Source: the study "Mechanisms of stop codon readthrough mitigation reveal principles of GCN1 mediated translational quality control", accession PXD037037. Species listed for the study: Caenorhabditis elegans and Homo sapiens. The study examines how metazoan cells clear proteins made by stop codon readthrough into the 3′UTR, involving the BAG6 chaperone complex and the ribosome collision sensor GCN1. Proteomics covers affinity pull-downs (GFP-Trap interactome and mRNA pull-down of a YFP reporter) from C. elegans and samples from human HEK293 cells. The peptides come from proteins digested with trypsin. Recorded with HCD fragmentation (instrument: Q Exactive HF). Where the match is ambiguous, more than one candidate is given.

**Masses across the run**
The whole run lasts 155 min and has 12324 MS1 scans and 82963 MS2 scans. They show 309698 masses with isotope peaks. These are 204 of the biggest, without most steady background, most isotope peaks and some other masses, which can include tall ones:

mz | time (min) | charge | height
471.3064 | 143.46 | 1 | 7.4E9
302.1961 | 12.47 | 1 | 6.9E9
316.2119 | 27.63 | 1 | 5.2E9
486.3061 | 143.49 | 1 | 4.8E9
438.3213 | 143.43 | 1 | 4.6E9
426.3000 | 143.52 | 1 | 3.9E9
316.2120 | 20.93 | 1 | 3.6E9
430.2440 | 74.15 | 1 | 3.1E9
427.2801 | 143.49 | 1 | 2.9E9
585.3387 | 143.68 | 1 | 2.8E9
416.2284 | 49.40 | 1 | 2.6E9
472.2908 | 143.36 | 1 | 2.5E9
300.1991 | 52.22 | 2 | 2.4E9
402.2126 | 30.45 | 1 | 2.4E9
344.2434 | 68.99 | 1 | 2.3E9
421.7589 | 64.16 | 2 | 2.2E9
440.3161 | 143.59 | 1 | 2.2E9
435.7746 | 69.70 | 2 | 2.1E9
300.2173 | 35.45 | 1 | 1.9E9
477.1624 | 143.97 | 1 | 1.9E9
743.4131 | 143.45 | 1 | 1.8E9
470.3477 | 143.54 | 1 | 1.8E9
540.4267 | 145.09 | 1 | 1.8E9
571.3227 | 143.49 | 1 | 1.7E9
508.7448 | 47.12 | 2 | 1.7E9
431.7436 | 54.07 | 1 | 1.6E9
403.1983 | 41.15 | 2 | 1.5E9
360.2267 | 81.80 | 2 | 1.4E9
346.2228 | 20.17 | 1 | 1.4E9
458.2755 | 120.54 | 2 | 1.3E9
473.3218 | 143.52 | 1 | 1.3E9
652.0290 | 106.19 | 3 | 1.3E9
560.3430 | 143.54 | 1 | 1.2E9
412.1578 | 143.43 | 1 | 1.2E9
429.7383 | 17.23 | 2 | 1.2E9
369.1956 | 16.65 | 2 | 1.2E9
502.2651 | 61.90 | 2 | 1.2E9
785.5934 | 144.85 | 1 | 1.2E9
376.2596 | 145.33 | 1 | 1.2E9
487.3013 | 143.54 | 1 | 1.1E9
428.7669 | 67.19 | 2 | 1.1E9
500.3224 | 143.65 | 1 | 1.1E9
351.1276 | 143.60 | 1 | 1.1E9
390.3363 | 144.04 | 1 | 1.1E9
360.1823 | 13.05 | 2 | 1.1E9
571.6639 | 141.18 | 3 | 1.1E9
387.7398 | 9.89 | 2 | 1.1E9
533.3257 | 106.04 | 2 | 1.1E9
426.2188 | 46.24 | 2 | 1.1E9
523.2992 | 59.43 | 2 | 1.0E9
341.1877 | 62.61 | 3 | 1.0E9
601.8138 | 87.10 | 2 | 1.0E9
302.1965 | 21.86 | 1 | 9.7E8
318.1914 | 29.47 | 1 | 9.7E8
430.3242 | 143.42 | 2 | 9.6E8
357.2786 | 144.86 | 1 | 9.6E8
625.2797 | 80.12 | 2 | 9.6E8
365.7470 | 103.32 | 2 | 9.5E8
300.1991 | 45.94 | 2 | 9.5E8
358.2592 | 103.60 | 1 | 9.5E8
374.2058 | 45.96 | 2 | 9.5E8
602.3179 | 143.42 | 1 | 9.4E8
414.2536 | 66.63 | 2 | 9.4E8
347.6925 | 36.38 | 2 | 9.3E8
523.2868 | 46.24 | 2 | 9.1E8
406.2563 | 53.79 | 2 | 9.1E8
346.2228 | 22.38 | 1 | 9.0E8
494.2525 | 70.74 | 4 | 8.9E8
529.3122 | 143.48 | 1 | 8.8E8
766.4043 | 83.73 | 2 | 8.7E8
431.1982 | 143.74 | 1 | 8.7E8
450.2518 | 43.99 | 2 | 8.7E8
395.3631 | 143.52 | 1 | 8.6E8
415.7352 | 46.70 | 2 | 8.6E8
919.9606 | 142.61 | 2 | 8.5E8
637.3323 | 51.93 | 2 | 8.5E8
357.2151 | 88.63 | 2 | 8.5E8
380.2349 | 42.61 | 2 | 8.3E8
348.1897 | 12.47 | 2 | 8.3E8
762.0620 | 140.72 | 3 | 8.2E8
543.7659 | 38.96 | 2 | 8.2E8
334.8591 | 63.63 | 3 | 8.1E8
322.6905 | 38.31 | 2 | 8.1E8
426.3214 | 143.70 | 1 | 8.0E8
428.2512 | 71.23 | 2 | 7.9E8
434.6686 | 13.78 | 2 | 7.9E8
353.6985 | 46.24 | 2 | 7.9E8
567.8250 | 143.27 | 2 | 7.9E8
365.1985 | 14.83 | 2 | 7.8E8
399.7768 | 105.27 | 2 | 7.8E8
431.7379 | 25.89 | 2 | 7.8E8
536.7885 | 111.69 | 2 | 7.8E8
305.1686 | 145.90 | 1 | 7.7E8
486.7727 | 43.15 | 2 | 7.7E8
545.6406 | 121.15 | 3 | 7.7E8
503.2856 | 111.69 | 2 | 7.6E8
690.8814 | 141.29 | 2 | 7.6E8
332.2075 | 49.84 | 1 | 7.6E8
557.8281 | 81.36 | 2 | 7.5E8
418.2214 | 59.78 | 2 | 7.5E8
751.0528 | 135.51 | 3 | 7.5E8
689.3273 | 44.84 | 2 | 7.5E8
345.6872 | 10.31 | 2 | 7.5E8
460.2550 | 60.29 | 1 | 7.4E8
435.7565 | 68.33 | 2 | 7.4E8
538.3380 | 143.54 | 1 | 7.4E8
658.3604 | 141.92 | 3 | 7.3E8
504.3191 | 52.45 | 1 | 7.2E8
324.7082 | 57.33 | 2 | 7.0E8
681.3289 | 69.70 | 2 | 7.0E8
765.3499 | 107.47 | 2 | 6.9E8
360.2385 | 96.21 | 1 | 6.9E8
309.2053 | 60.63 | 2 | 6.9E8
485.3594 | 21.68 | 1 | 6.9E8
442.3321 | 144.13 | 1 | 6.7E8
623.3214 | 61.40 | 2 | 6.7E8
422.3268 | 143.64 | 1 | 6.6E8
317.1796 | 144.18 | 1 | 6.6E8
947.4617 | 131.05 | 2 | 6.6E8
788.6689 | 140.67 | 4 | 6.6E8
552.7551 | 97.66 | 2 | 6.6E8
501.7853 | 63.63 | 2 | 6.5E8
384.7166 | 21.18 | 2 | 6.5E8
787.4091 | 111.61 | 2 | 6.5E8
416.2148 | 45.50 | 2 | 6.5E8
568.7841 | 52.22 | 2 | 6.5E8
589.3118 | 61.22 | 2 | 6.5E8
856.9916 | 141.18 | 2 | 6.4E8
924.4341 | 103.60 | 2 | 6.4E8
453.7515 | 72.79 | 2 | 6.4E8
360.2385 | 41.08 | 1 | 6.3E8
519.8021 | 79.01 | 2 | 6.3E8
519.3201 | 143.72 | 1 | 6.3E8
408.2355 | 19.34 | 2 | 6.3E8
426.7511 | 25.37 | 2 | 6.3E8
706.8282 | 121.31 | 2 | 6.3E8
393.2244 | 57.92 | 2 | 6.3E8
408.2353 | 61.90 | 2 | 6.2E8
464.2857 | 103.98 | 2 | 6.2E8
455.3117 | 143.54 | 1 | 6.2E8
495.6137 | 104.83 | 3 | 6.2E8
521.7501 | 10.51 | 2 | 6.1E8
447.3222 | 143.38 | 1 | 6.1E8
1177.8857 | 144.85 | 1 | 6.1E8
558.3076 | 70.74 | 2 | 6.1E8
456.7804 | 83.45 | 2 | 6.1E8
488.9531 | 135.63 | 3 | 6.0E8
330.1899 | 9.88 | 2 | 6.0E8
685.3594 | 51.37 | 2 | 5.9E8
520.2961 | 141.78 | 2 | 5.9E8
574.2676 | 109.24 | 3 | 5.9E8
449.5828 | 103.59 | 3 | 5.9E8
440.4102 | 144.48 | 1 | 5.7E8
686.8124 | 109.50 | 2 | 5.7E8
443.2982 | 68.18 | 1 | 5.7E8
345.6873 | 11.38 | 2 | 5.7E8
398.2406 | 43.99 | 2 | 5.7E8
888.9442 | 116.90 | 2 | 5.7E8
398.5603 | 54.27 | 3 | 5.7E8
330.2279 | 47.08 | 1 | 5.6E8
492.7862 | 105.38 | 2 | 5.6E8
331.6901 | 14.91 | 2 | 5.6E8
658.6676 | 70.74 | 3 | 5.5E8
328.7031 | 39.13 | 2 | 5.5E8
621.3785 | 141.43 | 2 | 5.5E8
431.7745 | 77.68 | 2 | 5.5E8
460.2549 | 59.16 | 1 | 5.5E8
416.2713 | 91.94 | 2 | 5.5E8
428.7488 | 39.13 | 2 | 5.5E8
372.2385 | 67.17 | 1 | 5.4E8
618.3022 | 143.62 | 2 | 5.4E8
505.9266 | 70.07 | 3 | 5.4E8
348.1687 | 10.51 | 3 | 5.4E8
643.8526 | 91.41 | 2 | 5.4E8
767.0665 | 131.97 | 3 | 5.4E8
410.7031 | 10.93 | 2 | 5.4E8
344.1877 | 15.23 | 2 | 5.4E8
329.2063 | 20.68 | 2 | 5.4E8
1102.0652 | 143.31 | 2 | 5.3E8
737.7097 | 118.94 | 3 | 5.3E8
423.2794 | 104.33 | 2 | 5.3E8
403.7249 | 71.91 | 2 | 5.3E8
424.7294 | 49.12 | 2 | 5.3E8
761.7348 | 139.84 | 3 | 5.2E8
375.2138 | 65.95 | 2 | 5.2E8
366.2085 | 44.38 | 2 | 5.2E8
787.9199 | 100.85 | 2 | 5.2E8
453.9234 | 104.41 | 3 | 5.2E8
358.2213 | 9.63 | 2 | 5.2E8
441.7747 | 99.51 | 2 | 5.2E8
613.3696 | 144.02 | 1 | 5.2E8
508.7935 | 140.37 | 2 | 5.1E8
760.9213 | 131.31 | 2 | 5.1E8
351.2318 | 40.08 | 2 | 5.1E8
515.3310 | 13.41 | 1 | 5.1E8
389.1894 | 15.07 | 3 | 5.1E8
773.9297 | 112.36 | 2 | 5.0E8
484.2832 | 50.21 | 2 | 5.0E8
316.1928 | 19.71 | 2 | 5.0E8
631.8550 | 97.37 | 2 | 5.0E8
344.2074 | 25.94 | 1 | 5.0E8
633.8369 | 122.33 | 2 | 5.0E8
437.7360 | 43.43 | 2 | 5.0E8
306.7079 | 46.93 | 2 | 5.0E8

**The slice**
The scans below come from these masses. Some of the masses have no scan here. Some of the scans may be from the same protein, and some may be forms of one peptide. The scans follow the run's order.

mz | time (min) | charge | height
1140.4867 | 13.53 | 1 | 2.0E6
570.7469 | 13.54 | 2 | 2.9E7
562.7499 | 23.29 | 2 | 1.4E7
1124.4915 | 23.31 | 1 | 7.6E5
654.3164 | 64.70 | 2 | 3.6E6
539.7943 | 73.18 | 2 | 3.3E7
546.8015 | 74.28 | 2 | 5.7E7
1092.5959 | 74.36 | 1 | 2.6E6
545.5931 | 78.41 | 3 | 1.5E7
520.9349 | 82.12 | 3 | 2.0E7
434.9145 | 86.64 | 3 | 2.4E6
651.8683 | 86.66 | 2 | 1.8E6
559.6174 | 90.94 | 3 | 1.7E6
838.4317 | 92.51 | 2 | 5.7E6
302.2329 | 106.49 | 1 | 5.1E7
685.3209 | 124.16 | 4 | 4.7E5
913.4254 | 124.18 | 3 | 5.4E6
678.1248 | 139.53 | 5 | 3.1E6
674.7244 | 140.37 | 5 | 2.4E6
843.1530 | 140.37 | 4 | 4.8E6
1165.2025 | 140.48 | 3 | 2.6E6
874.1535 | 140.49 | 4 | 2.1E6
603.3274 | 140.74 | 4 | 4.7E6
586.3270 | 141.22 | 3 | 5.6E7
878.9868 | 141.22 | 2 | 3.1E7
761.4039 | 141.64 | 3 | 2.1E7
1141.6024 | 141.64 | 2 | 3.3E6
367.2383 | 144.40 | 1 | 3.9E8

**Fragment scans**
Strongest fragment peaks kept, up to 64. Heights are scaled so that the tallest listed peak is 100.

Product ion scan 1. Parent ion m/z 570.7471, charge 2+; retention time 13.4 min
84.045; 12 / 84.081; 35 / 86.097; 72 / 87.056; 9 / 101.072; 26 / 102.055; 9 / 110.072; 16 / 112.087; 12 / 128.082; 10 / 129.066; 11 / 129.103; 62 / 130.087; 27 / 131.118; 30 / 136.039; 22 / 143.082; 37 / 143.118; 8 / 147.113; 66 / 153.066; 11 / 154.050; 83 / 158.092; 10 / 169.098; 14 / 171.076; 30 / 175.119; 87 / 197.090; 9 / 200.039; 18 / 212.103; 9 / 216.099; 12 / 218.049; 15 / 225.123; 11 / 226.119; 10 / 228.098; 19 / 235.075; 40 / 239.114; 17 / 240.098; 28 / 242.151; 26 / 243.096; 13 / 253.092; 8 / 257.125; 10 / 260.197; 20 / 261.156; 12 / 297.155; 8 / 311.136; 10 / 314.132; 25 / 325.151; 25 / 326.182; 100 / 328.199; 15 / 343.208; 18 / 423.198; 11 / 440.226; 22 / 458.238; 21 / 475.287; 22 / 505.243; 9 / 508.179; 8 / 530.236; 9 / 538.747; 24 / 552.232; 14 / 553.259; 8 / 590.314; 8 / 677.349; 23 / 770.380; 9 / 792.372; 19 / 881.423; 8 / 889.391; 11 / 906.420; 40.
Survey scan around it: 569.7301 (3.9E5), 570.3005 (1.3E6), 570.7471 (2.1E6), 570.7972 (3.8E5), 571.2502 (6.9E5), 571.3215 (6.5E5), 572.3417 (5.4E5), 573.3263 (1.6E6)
Peak labels:
147.11,y1
260.20,y2
475.29,y4
590.31,y5
677.35,y6
792.37,y7
906.42,y8
235.08,b2
129.10,y1-H2O
130.09,y1-NH3
889.39,y8-NH3
171.08,b2-CH4SO
538.75,prec-CH4SO²⁺
84.05,immonium Q-NH3
84.08,immonium K-NH3
86.10,immonium L/I
87.06,immonium N
101.07,immonium Q
Likeliest peptide: SM[+15.9949]NDSDSQLK - 99%
From: V-type proton ATPase 116 kDa subunit a 2 (vha-5, G5EEK9)

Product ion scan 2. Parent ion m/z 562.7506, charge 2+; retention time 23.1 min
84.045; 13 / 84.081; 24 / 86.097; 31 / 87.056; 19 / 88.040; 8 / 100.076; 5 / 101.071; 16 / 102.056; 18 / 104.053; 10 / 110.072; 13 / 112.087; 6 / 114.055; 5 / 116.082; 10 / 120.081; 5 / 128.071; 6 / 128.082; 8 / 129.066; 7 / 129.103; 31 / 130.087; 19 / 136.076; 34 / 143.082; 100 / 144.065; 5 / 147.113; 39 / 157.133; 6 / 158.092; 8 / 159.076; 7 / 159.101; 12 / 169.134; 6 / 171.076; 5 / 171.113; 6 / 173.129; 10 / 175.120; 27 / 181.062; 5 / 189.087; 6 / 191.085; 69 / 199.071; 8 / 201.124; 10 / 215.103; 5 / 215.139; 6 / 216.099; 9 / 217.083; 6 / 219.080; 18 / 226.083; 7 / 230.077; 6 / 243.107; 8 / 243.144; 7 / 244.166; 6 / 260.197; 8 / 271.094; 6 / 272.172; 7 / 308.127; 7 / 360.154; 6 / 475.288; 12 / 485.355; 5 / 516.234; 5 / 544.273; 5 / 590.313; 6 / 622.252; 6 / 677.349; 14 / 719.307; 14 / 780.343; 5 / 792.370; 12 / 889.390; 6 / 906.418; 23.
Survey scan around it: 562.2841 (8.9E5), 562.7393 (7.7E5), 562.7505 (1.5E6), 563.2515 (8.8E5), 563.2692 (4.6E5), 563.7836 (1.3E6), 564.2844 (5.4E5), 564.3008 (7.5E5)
Compared with scan 1, this peptide measures about 15.99 Da lighter. Recurring here: scan 1's y1, y2, y4, y5, y6, y7 and y8. Shifted by that mass: scan 1's b2 to 219.08.
Peak labels:
147.11,y1
260.20,y2
475.29,y4
590.31,y5
677.35,y6
792.37,y7
906.42,y8
219.08,b2
129.10,y1-H2O
130.09,y1-NH3
889.39,y8-NH3
191.09,a2
84.05,immonium Q-NH3
84.08,immonium K-NH3
86.10,immonium L/I
87.06,immonium N
88.04,immonium D
101.07,immonium Q
104.05,immonium M
Likeliest peptide: SMNDSDSQLK - 99%
From: V-type proton ATPase 116 kDa subunit a 2 (vha-5, G5EEK9)

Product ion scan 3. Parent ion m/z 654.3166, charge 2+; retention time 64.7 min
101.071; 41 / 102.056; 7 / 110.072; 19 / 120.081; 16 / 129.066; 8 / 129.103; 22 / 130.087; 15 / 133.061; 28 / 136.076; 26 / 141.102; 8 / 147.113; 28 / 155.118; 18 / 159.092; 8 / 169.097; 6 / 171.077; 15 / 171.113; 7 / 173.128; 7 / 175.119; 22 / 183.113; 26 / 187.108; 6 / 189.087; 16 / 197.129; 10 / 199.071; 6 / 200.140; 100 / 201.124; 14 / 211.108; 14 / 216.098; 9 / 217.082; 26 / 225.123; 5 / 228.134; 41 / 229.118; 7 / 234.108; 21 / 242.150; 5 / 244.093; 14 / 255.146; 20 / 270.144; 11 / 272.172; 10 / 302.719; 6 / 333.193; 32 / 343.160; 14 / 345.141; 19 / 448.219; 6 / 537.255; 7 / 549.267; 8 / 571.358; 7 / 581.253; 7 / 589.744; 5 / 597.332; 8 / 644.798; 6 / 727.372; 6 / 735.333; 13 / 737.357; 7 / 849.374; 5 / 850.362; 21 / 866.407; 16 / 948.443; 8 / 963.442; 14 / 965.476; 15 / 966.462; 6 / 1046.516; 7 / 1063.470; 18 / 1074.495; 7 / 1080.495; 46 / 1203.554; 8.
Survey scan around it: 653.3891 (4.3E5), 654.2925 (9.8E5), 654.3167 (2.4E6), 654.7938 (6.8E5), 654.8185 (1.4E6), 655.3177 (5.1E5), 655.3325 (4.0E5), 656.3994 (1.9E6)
Peak labels:
133.06,y1
234.11,y2
581.25,y5
737.36,y6
866.41,y7
965.48,y8
1080.50,y9
228.13,b2
343.16,b3
727.37,b6
216.10,y2-H2O
217.08,y2-NH3
849.37,y7-NH3
948.44,y8-NH3
1063.47,y9-NH3
211.11,b2-NH3
200.14,a2
201.12,int. LD-CO
229.12,int. LD
102.06,immonium E
136.08,immonium Y
Likeliest peptide: NLDVERPSYTN - 99%
From: Tubulin alpha-2 chain (tba-2, P34690)

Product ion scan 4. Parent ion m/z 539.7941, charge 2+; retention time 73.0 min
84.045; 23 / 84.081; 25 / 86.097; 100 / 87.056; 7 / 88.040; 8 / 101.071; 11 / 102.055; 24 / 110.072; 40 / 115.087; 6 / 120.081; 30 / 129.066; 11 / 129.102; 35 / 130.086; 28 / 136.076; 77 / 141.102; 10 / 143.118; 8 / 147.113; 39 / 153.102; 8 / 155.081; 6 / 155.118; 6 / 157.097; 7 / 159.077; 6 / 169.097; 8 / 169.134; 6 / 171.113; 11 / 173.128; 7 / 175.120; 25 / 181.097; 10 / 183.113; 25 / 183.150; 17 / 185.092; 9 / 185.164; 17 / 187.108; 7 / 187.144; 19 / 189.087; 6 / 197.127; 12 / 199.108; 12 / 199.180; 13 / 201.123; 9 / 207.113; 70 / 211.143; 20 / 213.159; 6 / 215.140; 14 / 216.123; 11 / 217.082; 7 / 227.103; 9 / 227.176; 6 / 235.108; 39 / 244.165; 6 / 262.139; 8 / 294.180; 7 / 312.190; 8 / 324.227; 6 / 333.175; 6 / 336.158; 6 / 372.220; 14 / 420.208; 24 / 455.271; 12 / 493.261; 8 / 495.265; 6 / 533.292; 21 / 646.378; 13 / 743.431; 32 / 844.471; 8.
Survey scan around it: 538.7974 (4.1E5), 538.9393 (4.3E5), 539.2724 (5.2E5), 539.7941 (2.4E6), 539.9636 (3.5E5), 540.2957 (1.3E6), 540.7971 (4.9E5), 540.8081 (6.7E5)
Peak labels:
147.11,y1
262.14,y2
333.18,y3
420.21,y4
533.29,y5
646.38,y6
743.43,y7
372.22,y7²⁺
844.47,y8
235.11,b2
336.16,b3
129.10,y1-H2O
130.09,y1-NH3
495.27,y9-H2O²⁺
207.11,a2
159.08,int. SA
171.11,int. TP-CO
173.13,int. IS-CO
181.10,int. TP-H2O
183.11,int. IS-H2O
183.15,int. PL-CO
199.11,int. TP
199.18,int. LI-CO
201.12,int. IS
211.14,int. PL
227.18,int. LI
294.18,int. TPL-H2O
312.19,int. TPL
324.23,int. PLI
84.08,immonium K-NH3
86.10,immonium L/I
88.04,immonium D
136.08,immonium Y
Likeliest peptide: AYTPLISADK - 99%
From: a variant or close relative of Tubulin alpha-2 chain (tba-2, P34690)

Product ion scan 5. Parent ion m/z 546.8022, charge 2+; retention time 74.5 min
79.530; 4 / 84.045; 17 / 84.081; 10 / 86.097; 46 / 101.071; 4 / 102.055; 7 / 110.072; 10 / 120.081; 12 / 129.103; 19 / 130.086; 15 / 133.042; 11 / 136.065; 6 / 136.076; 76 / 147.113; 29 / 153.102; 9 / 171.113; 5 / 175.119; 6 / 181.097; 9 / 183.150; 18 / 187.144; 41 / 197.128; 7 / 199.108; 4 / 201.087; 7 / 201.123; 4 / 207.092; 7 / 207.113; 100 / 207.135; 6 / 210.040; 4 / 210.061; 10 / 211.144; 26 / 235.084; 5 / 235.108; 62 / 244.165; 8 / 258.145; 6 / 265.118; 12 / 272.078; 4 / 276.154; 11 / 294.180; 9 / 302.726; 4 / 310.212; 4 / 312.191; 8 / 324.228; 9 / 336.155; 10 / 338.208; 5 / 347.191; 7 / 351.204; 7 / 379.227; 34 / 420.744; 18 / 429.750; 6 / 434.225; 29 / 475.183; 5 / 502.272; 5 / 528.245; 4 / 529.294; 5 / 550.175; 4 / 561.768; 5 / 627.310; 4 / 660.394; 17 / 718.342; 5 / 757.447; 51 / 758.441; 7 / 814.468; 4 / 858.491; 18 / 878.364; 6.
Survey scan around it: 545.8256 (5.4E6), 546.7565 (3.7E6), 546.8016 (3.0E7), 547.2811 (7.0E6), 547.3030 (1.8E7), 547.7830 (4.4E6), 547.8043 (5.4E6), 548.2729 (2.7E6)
Peak labels:
147.11,y1
276.15,y2
347.19,y3
434.23,y4
660.39,y6
757.45,y7
379.23,y7²⁺
858.49,y8
429.75,y8²⁺
235.11,b2
336.16,b3
129.10,y1-H2O
130.09,y1-NH3
258.15,y2-H2O
529.29,y5-H2O
420.74,y8-H2O²⁺
502.27,y9-H2O²⁺
207.11,a2
171.11,int. TP-CO
181.10,int. TP-H2O
183.15,int. PL-CO
199.11,int. TP
201.09,int. AE
201.12,int. IS
211.14,int. PL
265.12,int. YT
294.18,int. TPL-H2O
312.19,int. TPL
324.23,int. PLI
84.05,immonium E-H2O
84.08,immonium K-NH3
86.10,immonium L/I
102.06,immonium E
136.08,immonium Y
Likeliest peptide: AYTPLISAEK - 99%
From: Tubulin alpha-2 chain (tba-2, P34690)

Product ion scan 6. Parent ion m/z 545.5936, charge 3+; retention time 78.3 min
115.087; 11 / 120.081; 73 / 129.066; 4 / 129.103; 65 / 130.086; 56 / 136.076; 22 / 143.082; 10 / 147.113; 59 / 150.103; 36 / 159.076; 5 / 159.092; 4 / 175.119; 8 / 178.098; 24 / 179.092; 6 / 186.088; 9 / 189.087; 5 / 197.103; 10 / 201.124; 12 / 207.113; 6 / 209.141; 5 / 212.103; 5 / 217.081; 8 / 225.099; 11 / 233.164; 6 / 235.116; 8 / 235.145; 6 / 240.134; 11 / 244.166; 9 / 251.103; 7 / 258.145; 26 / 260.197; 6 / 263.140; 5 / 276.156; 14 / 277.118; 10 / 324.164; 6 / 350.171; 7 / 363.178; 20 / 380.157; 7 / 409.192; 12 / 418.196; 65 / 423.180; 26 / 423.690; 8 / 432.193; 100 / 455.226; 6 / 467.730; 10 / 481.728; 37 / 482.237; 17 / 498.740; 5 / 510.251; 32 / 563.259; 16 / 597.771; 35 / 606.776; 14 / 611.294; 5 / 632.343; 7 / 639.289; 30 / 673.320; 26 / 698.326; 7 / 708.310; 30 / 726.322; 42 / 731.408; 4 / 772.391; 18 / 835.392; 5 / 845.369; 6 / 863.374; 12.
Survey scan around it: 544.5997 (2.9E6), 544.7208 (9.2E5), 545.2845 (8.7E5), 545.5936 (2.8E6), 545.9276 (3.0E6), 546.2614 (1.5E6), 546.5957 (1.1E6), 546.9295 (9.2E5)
Peak labels: no assignments
Likeliest peptide: unassigned

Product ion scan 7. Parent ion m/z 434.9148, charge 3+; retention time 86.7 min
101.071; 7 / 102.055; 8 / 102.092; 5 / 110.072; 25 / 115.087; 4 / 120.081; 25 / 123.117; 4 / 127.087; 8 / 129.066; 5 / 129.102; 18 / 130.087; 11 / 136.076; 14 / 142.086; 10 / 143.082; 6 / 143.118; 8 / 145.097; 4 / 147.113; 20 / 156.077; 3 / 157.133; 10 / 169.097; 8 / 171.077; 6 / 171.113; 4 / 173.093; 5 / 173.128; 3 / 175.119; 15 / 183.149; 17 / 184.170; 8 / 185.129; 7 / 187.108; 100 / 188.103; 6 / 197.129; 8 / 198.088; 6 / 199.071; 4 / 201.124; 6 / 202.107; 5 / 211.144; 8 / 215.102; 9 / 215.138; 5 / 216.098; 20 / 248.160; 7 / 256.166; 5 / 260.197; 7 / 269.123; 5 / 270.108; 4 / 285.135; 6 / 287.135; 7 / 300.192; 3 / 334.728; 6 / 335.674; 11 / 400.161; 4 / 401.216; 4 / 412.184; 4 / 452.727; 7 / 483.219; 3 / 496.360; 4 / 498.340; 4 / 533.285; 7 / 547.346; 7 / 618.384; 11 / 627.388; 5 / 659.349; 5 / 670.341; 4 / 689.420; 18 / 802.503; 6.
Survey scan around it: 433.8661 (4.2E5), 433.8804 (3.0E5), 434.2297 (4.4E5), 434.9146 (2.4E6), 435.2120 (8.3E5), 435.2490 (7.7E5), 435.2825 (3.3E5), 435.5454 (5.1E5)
Peak labels:
147.11,y1
248.16,y2
547.35,y4
618.38,y5
689.42,y6
802.50,y7
215.10,b2
129.10,y1-H2O
130.09,y1-NH3
412.18,b4-H2O
483.22,b5-H2O
187.11,a2
256.17,int. AIA
269.12,int. NTA-H2O
287.14,int. NTA
Likeliest peptide: DVNTAIAAIK[+58.0055]TK - 75%
From: Tubulin alpha-2 chain (tba-2, P34690), if the peptide is right

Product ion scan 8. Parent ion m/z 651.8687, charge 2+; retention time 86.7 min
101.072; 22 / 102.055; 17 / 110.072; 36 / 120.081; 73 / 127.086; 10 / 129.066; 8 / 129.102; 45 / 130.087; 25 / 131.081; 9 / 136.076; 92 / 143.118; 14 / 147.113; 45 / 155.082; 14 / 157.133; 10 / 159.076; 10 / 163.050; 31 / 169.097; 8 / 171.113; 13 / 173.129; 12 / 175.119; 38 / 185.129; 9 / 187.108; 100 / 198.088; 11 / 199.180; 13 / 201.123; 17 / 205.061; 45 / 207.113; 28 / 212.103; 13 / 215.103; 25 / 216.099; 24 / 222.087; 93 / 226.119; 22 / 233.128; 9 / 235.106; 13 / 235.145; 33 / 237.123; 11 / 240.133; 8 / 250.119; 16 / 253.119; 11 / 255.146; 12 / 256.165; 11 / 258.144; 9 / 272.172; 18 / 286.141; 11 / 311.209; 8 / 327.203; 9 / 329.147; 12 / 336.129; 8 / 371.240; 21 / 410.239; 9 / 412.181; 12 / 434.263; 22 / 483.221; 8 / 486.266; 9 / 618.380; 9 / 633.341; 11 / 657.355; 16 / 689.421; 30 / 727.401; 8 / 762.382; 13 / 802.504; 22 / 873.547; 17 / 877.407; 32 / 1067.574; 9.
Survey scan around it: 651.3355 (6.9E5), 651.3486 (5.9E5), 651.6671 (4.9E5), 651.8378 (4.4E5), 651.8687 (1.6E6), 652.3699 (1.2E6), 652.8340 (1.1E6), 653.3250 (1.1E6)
Peak labels:
147.11,y1
434.26,y3
618.38,y5
689.42,y6
802.50,y7
873.55,y8
215.10,b2
329.15,b3
129.10,y1-H2O
130.09,y1-NH3
412.18,b4-H2O
483.22,b5-H2O
187.11,a2
256.17,int. AIA
327.20,int. AIAA
Likeliest peptide: DVNTAIAAIK[+58.0055]TK - 75%
From: Tubulin alpha-2 chain (tba-2, P34690), if the peptide is right

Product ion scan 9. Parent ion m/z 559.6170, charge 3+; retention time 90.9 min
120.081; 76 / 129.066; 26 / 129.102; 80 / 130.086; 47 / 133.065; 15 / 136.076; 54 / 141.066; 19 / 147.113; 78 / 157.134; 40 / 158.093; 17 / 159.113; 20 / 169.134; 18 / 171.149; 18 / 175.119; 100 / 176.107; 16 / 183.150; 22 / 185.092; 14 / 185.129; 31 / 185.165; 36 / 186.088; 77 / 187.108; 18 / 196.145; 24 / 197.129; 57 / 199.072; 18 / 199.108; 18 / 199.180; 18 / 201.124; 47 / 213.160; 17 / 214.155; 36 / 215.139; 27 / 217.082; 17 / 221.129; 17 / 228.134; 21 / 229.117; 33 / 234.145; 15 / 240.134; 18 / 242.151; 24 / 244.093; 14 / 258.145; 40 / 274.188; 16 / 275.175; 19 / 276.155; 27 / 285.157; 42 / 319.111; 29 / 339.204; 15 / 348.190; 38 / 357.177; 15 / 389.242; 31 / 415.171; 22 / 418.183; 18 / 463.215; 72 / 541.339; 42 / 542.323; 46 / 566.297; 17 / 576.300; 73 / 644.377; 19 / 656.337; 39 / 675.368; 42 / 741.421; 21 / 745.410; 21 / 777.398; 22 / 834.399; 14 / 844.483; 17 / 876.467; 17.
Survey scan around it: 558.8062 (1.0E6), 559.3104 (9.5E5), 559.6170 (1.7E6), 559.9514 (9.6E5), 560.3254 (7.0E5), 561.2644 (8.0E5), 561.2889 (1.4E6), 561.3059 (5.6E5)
Peak labels:
147.11,y1
234.15,y2
348.19,y4
463.22,y5
576.30,y6
675.37,y7
186.09,b2
285.16,b3
129.10,y1-H2O
130.09,y1-NH3
158.09,a2
Likeliest peptide: ANVVSDSSEIVLN[+0.9840]GGSK - 99%
From: V-type proton ATPase 116 kDa subunit a 2 (vha-5, G5EEK9)

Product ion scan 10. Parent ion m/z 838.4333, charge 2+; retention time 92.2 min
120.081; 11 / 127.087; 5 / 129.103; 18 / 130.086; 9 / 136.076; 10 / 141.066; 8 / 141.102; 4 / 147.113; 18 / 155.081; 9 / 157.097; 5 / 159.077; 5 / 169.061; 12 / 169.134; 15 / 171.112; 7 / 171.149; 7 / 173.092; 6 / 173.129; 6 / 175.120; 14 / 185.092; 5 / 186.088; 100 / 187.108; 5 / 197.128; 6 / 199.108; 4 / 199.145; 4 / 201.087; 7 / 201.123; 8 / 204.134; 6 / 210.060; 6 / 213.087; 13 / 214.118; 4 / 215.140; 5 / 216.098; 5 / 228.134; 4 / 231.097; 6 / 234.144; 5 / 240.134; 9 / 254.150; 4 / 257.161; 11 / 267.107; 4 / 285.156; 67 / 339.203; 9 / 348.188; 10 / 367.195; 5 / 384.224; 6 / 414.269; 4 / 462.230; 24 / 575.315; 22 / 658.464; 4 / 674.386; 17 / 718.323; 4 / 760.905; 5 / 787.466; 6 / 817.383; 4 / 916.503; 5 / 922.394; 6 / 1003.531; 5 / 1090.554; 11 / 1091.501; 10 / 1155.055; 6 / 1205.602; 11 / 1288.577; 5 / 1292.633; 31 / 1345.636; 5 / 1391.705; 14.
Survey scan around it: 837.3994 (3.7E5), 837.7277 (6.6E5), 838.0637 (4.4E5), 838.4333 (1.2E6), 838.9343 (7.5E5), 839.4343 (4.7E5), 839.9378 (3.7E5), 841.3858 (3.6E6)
Compared with scan 9, this peptide measures about 0.98 Da lighter. The peaks in common include that scan's b2, b3, y1, y2 and y4. Shifted by that mass: that scan's y5 to 462.23, y6 to 575.32, y7 to 674.39.
Peak labels:
147.11,y1
234.14,y2
348.19,y4
462.23,y5
575.32,y6
674.39,y7
787.47,y8
916.50,y9
1205.60,y12
1292.63,y13
1391.71,y14
186.09,b2
285.16,b3
384.22,b4
129.10,y1-H2O
130.09,y1-NH3
169.06,b2-NH3
367.20,b4-NH3
257.16,a3
171.15,int. VV-CO
187.11,int. VS
199.15,int. VV
214.12,int. NV
228.13,int. LN
Likeliest peptide: ANVVSDSSEIVLNGGSK - 99%
From: V-type proton ATPase 116 kDa subunit a 2 (vha-5, G5EEK9)

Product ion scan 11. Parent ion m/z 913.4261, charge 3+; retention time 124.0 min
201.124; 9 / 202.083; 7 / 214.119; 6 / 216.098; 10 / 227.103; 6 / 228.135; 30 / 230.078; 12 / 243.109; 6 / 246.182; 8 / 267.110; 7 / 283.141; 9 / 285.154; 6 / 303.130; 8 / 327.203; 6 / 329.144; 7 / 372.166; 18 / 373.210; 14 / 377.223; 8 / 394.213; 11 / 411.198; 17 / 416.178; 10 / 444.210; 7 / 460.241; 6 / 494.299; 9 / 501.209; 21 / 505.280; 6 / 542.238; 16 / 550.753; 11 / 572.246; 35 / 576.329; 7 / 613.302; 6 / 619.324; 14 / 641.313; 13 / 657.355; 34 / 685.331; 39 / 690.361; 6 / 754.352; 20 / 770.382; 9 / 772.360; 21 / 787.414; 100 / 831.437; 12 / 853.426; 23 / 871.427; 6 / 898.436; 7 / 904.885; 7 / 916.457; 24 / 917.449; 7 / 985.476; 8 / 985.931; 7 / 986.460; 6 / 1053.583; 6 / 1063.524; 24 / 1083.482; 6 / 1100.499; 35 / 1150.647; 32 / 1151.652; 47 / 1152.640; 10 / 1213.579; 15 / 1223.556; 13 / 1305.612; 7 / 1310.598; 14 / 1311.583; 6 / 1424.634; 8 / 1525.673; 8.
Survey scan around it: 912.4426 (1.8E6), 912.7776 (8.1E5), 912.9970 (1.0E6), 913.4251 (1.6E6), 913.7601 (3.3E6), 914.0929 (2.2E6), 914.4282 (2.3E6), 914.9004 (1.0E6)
Peak labels:
246.18,y2
377.22,y3
505.28,y4
619.32,y5
690.36,y6
787.41,y7
394.21,y7²⁺
916.46,y8
1063.52,y9
1223.56,y10
1310.60,y11
1424.63,y12
1525.67,y13
372.17,b3
501.21,b4
572.25,b5
685.33,b6
772.36,b7
871.43,b8
985.48,b9
1100.50,b10
550.75,b10²⁺
1213.58,b11
770.38,y7-NH3
898.44,y8-H2O
754.35,b7-H2O
853.43,b8-H2O
1083.48,b10-NH3
542.24,b10-NH3²⁺
201.12,int. LS
202.08,int. NS
214.12,int. VN
216.10,int. TN
227.10,int. EP
230.08,int. ND
243.11,int. NQ
267.11,int. HE
283.14,int. PAN
303.13,int. TNS
329.14,int. VND
411.20,int. PANQ
416.18,int. SVND
444.21,int. NDIT
641.31,int. PANQMV
Likeliest peptide: AYHEALSVNDITNSC[+57.0215]FEPANQMVK - 99%
From: a variant or close relative of Tubulin alpha-2 chain (tba-2, P34690)

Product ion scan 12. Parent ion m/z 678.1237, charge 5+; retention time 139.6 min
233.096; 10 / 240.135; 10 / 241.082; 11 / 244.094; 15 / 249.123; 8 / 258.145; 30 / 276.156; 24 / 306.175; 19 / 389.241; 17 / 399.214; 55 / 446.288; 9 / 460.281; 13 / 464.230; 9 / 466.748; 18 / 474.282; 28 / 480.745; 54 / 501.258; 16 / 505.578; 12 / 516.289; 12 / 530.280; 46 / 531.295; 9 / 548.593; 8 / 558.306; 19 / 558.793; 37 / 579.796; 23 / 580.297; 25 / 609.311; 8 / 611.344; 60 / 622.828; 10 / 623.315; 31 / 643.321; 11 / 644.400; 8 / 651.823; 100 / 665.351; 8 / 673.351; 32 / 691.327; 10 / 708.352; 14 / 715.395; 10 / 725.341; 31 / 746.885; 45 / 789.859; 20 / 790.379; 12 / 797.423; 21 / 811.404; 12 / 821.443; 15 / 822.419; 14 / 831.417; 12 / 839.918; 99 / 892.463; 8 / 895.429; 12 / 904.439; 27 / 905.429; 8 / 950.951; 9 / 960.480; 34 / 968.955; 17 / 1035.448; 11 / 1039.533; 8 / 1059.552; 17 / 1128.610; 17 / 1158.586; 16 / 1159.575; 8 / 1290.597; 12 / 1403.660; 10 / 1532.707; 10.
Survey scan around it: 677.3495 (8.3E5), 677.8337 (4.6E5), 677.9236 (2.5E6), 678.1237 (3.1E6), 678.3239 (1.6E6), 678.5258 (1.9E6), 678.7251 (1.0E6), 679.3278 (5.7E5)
Peak labels:
276.16,y2
389.24,y3
460.28,y4
644.40,y6
558.31,y10²⁺
622.83,y11²⁺
673.35,y12²⁺
746.89,y13²⁺
811.40,y14²⁺
839.92,y15²⁺
904.44,y16²⁺
968.96,y17²⁺
474.28,b4
611.34,b5
306.18,b5²⁺
797.42,b6
399.21,b6²⁺
960.48,b7
480.75,b7²⁺
1059.55,b8
530.28,b8²⁺
558.79,b9²⁺
623.32,b10²⁺
651.82,b11²⁺
725.34,b12²⁺
789.86,b13²⁺
258.15,y2-H2O
895.43,y16-H2O²⁺
446.29,a4
244.09,int. GEG
249.12,int. FT
Likeliest peptide: RAFVHWYVGEGM[+15.9949]EEGEFTEAREDLAALEK selected as M+1 - 99%
From: Tubulin alpha-2 chain (tba-2, P34690)

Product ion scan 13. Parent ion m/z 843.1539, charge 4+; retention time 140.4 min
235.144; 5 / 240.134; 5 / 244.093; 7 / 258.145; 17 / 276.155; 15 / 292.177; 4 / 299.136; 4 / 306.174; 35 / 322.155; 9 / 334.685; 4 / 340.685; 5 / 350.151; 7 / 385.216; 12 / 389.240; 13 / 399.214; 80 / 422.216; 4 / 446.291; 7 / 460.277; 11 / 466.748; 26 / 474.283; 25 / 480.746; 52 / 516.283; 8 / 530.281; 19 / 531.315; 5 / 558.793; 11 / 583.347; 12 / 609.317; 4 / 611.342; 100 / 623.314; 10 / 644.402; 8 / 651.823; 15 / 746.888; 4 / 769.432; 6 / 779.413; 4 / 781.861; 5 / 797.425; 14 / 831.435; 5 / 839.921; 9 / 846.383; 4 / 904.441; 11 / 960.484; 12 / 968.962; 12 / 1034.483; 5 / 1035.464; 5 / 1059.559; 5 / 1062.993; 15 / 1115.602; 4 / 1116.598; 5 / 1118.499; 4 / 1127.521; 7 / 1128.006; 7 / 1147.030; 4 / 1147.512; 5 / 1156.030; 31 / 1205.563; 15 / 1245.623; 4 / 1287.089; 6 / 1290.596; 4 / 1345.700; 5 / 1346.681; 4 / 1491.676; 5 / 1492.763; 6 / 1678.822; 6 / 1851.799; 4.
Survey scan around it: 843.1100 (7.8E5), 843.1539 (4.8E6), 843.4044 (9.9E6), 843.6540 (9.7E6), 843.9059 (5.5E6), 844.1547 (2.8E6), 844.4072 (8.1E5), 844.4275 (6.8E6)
Peak labels:
276.16,y2
389.24,y3
460.28,y4
531.32,y5
644.40,y6
1115.60,y10
1345.70,y12
1492.76,y13
746.89,y13²⁺
1678.82,y15
839.92,y15²⁺
904.44,y16²⁺
968.96,y17²⁺
1034.48,y18²⁺
1062.99,y19²⁺
1127.52,y20²⁺
1156.03,y21²⁺
1205.56,y22²⁺
1287.09,y23²⁺
474.28,b4
611.34,b5
306.17,b5²⁺
797.43,b6
399.21,b6²⁺
960.48,b7
480.75,b7²⁺
1059.56,b8
530.28,b8²⁺
558.79,b9²⁺
1245.62,b10
623.31,b10²⁺
651.82,b11²⁺
781.86,b13²⁺
846.38,b14²⁺
1128.01,b19²⁺
258.15,y2-H2O
1118.50,y20-H2O²⁺
1147.03,y21-H2O²⁺
1147.51,y21-NH3²⁺
779.41,b6-H2O
446.29,a4
583.35,a5
769.43,a6
244.09,int. GEG
322.16,int. WY-CO
350.15,int. WY
1116.60,y10 isotope
Likeliest peptide: RAFVHWYVGEGMEEGEFTEAREDLAALEK - 99%
From: Tubulin alpha-2 chain (tba-2, P34690)

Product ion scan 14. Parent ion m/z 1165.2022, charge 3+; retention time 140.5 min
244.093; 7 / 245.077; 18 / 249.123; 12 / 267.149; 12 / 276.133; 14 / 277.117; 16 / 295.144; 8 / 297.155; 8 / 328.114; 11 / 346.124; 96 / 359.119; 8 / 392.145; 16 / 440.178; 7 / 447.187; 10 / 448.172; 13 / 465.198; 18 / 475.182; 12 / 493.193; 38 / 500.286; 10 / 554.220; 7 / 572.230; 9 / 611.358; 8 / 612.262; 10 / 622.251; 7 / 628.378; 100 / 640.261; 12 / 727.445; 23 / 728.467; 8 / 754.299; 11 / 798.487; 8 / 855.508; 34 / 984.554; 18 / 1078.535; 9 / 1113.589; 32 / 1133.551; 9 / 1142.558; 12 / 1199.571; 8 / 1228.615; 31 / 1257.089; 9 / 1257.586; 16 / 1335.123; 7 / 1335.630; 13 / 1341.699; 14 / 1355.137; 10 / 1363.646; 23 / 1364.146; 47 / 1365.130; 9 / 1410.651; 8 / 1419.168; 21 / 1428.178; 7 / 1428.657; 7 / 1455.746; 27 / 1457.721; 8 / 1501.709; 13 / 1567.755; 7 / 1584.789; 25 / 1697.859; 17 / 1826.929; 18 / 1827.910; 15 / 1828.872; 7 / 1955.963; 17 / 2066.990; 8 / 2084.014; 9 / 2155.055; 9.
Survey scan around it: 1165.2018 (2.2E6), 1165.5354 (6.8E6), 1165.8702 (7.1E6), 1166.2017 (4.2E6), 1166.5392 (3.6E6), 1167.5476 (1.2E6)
Peak labels:
628.38,y5
727.45,y6
798.49,y7
855.51,y8
984.55,y9
1113.59,y10
1228.62,y11
1341.70,y12
1455.75,y13
1584.79,y14
1697.86,y15
1826.93,y16
1955.96,y17
2084.01,y18
2155.06,y19
1199.57,y21²⁺
1257.09,y22²⁺
1335.12,y24²⁺
1363.65,y25²⁺
346.12,b3
493.19,b4
640.26,b5
611.36,y5-NH3
1567.76,y14-NH3
2066.99,y18-NH3
1133.55,y20-NH3²⁺
1355.14,y25-NH3²⁺
1419.17,y26-NH3²⁺
328.11,b3-H2O
475.18,b4-H2O
622.25,b5-H2O
465.20,a4
244.09,int. DQ
245.08,int. DE
249.12,int. EF-CO
267.15,int. FF-CO
276.13,int. FQ
277.12,int. EF
295.14,int. FF
359.12,int. DDQ
392.15,int. DEF
1257.59,y22²⁺ isotope
1335.63,y24²⁺ isotope
1364.15,y25²⁺ isotope
Likeliest peptide: TDEFFQGGVDDQAQEELENLDEEGAVPRVEK - 99%
From: V-type proton ATPase 116 kDa subunit a 2 (vha-5, G5EEK9)

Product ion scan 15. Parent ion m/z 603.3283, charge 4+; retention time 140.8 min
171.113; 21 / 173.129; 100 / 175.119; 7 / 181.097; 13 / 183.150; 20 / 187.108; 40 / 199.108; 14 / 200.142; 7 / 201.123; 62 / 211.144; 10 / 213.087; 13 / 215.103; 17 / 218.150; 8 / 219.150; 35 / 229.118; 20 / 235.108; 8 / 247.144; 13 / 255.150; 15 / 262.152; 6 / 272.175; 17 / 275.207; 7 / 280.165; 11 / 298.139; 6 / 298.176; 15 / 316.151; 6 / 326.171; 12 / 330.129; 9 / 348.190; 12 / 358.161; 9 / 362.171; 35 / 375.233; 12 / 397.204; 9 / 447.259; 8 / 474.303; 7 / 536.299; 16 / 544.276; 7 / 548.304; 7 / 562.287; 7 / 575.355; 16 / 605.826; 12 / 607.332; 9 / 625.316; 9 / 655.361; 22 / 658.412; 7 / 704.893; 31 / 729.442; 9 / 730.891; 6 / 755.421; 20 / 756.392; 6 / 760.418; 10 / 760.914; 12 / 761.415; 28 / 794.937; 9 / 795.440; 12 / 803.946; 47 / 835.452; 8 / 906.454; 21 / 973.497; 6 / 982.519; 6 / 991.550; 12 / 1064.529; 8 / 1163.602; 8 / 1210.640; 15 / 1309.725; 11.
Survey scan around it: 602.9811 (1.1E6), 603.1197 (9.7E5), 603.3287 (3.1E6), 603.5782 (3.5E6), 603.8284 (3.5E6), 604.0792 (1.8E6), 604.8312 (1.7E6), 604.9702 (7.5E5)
Peak labels:
275.21,y2
548.30,y9²⁺
1210.64,y10
605.83,y10²⁺
1309.73,y11
655.36,y11²⁺
704.89,y12²⁺
755.42,y13²⁺
803.95,y14²⁺
536.30,y14³⁺
982.52,y17²⁺
201.12,b2
348.19,b3
447.26,b4
562.29,b5
794.94,y14-H2O²⁺
795.44,y14-NH3²⁺
544.28,b5-H2O
173.13,a2
171.11,int. PT-CO
181.10,int. PT-H2O
187.11,int. VD-CO
199.11,int. PT
215.10,int. VD
219.15,int. FV-CO
229.12,int. DL
247.14,int. FV
280.17,int. PTV-H2O
298.18,int. PTV
358.16,int. DLE
362.17,int. FVD
Likeliest peptide: SIFVDLEPTVVDEIRTGTYKK - 99%
From: Tubulin alpha-2 chain (tba-2, P34690)

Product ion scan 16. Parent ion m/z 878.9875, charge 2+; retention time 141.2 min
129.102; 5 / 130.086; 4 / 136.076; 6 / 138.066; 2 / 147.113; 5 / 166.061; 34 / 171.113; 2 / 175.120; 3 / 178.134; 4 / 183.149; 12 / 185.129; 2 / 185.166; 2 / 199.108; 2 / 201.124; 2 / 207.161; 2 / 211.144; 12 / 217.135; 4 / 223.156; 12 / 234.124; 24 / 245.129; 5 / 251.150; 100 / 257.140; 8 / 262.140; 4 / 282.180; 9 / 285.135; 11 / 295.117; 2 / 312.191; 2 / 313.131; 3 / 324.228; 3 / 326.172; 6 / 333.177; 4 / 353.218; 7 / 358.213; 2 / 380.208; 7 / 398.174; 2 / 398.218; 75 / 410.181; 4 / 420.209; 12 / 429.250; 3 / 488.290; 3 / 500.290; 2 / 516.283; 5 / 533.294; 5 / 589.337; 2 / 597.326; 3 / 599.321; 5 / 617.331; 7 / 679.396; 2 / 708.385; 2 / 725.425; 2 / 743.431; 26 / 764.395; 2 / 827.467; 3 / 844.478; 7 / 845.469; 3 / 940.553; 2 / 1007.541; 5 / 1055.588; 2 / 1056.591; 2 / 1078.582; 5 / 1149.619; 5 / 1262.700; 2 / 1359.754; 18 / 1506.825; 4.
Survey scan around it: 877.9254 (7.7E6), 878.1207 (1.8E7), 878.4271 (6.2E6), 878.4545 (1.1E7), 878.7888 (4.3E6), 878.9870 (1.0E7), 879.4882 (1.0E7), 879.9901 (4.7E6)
Compared with scan 4, this peptide measures about 678.39 Da heavier. The peaks in common include that scan's y1, y2, y3, y4, y5, y7 and y8.
Peak labels:
147.11,y1
262.14,y2
333.18,y3
420.21,y4
533.29,y5
743.43,y7
844.48,y8
1007.54,y9
1078.58,y10
1149.62,y11
1262.70,y12
1359.75,y13
1506.83,y14
251.15,b2
398.22,b3
679.40,b6
129.10,y1-H2O
130.09,y1-NH3
725.43,y7-H2O
380.21,b3-H2O
223.16,a2
171.11,int. TP-CO
183.15,int. PL-CO
185.13,int. LA
199.11,int. TP
201.12,int. IS
211.14,int. PL
217.14,int. FP-CO
245.13,int. FP
257.14,int. HF-CO
282.18,int. PLA
285.14,int. HF
312.19,int. TPL
324.23,int. PLI
353.22,int. PLAA
358.21,int. FPL
429.25,int. FPLA
516.28,int. PLAAY
597.33,int. PLISAD
617.33,int. PLAAYT
136.08,immonium Y
Likeliest peptide: IHFPLAAYTPLISADK - 99%
From: a variant or close relative of Tubulin alpha-2 chain (tba-2, P34690)

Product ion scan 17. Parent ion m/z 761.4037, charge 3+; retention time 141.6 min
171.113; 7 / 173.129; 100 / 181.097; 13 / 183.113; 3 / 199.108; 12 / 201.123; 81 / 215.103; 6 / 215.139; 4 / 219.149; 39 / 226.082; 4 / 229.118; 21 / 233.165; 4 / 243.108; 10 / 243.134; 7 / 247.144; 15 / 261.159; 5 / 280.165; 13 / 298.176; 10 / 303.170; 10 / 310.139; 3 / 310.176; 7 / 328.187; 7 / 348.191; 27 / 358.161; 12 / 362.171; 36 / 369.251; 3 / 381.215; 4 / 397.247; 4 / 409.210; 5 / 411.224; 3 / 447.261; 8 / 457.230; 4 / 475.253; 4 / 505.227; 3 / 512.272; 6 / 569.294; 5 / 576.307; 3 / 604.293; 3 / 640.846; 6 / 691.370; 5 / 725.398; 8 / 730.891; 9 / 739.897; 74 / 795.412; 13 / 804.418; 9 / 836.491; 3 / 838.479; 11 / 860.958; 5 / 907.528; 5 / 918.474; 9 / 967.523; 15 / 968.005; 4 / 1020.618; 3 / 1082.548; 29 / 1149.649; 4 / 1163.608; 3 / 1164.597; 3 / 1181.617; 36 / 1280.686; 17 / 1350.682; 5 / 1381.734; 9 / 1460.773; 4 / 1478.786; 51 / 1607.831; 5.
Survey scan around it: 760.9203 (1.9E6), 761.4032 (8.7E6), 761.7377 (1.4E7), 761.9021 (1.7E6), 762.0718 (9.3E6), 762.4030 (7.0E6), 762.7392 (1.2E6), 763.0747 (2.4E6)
Against scan 15, this peptide measures about 128.09 Da lighter. Shared peaks include scan 15's b2, b3 and b4. Shifted by that mass, divided by the ion's charge: scan 15's y10 to 1082.55 (y9 here), y11 to 1181.62 (y10 here), y12²⁺ to 640.85 (y11²⁺ here), y13²⁺ to 691.37 (y12²⁺ here), y14²⁺ to 739.90 (y13²⁺ here).
Peak labels:
310.18,y2
411.22,y3
569.29,y5
725.40,y6
838.48,y7
967.52,y8
1082.55,y9
1181.62,y10
1280.69,y11
640.85,y11²⁺
1381.73,y12
691.37,y12²⁺
1478.79,y13
739.90,y13²⁺
1607.83,y14
860.96,y15²⁺
918.47,y16²⁺
968.01,y17²⁺
201.12,b2
348.19,b3
447.26,b4
804.42,b7
1163.61,y10-H2O
1164.60,y10-NH3
1460.77,y13-H2O
730.89,y13-H2O²⁺
795.41,y14-H2O²⁺
183.11,b2-H2O
173.13,a2
171.11,int. PT-CO
181.10,int. PT-H2O
199.11,int. PT
215.10,int. VD
215.14,int. LE-CO
219.15,int. FV-CO
229.12,int. DL
233.17,int. IF-CO
243.13,int. LE
247.14,int. FV
261.16,int. IF
280.17,int. PTV-H2O
298.18,int. PTV
328.19,int. VDL
358.16,int. DLE
362.17,int. FVD
397.25,int. PTVV
457.23,int. VDLE
475.25,int. IFVD
512.27,int. PTVVD
Likeliest peptide: SIFVDLEPTVVDEIRTGTYK - 99%
From: Tubulin alpha-2 chain (tba-2, P34690)

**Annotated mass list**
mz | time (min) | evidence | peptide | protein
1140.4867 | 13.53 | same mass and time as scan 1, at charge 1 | SM[+15.9949]NDSDSQLK | vha-5
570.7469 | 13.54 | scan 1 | SM[+15.9949]NDSDSQLK | vha-5
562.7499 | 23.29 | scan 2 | SMNDSDSQLK | vha-5
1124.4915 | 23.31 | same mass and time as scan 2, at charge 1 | SMNDSDSQLK | vha-5
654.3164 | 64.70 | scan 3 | NLDVERPSYTN | tba-2
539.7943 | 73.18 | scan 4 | AYTPLISADK | a variant or close relative of tba-2
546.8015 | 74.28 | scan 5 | AYTPLISAEK | tba-2
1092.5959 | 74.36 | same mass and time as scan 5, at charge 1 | AYTPLISAEK | tba-2
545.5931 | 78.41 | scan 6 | unknown | -
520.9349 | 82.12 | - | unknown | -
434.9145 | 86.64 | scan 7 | DVNTAIAAIK[+58.0055]TK (uncertain) | tba-2, if the peptide is right
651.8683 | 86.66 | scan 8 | DVNTAIAAIK[+58.0055]TK (uncertain) | tba-2, if the peptide is right
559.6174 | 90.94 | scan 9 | ANVVSDSSEIVLN[+0.9840]GGSK | vha-5
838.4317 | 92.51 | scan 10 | ANVVSDSSEIVLNGGSK | vha-5
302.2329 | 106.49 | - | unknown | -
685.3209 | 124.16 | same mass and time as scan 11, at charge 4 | AYHEALSVNDITNSC[+57.0215]FEPANQMVK | a variant or close relative of tba-2
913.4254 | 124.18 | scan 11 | AYHEALSVNDITNSC[+57.0215]FEPANQMVK | a variant or close relative of tba-2
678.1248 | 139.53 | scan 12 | RAFVHWYVGEGM[+15.9949]EEGEFTEAREDLAALEK selected as M+1 | tba-2
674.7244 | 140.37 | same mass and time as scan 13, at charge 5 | RAFVHWYVGEGMEEGEFTEAREDLAALEK | tba-2
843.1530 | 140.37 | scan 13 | RAFVHWYVGEGMEEGEFTEAREDLAALEK | tba-2
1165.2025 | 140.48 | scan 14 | TDEFFQGGVDDQAQEELENLDEEGAVPRVEK | vha-5
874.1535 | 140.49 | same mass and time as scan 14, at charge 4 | TDEFFQGGVDDQAQEELENLDEEGAVPRVEK | vha-5
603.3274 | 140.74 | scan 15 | SIFVDLEPTVVDEIRTGTYKK | tba-2
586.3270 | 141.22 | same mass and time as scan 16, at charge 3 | IHFPLAAYTPLISADK | a variant or close relative of tba-2
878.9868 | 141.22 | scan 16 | IHFPLAAYTPLISADK | a variant or close relative of tba-2
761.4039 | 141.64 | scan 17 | SIFVDLEPTVVDEIRTGTYK | tba-2
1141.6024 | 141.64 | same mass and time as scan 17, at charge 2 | SIFVDLEPTVVDEIRTGTYK | tba-2
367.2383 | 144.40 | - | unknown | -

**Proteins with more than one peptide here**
- Scans 1, 2, 9, 10 and 14: 3 peptides of V-type proton ATPase 116 kDa subunit a 2 (vha-5, G5EEK9). These scans cover residues 112-121, 137-167 and 713-729 of its 873 residues.
- Scans 3, 4, 5, 11, 12, 13, 15, 16 and 17: 8 peptides of Tubulin alpha-2 chain (tba-2, P34690) or of its close relatives. Scans 7 and 8 may belong here too.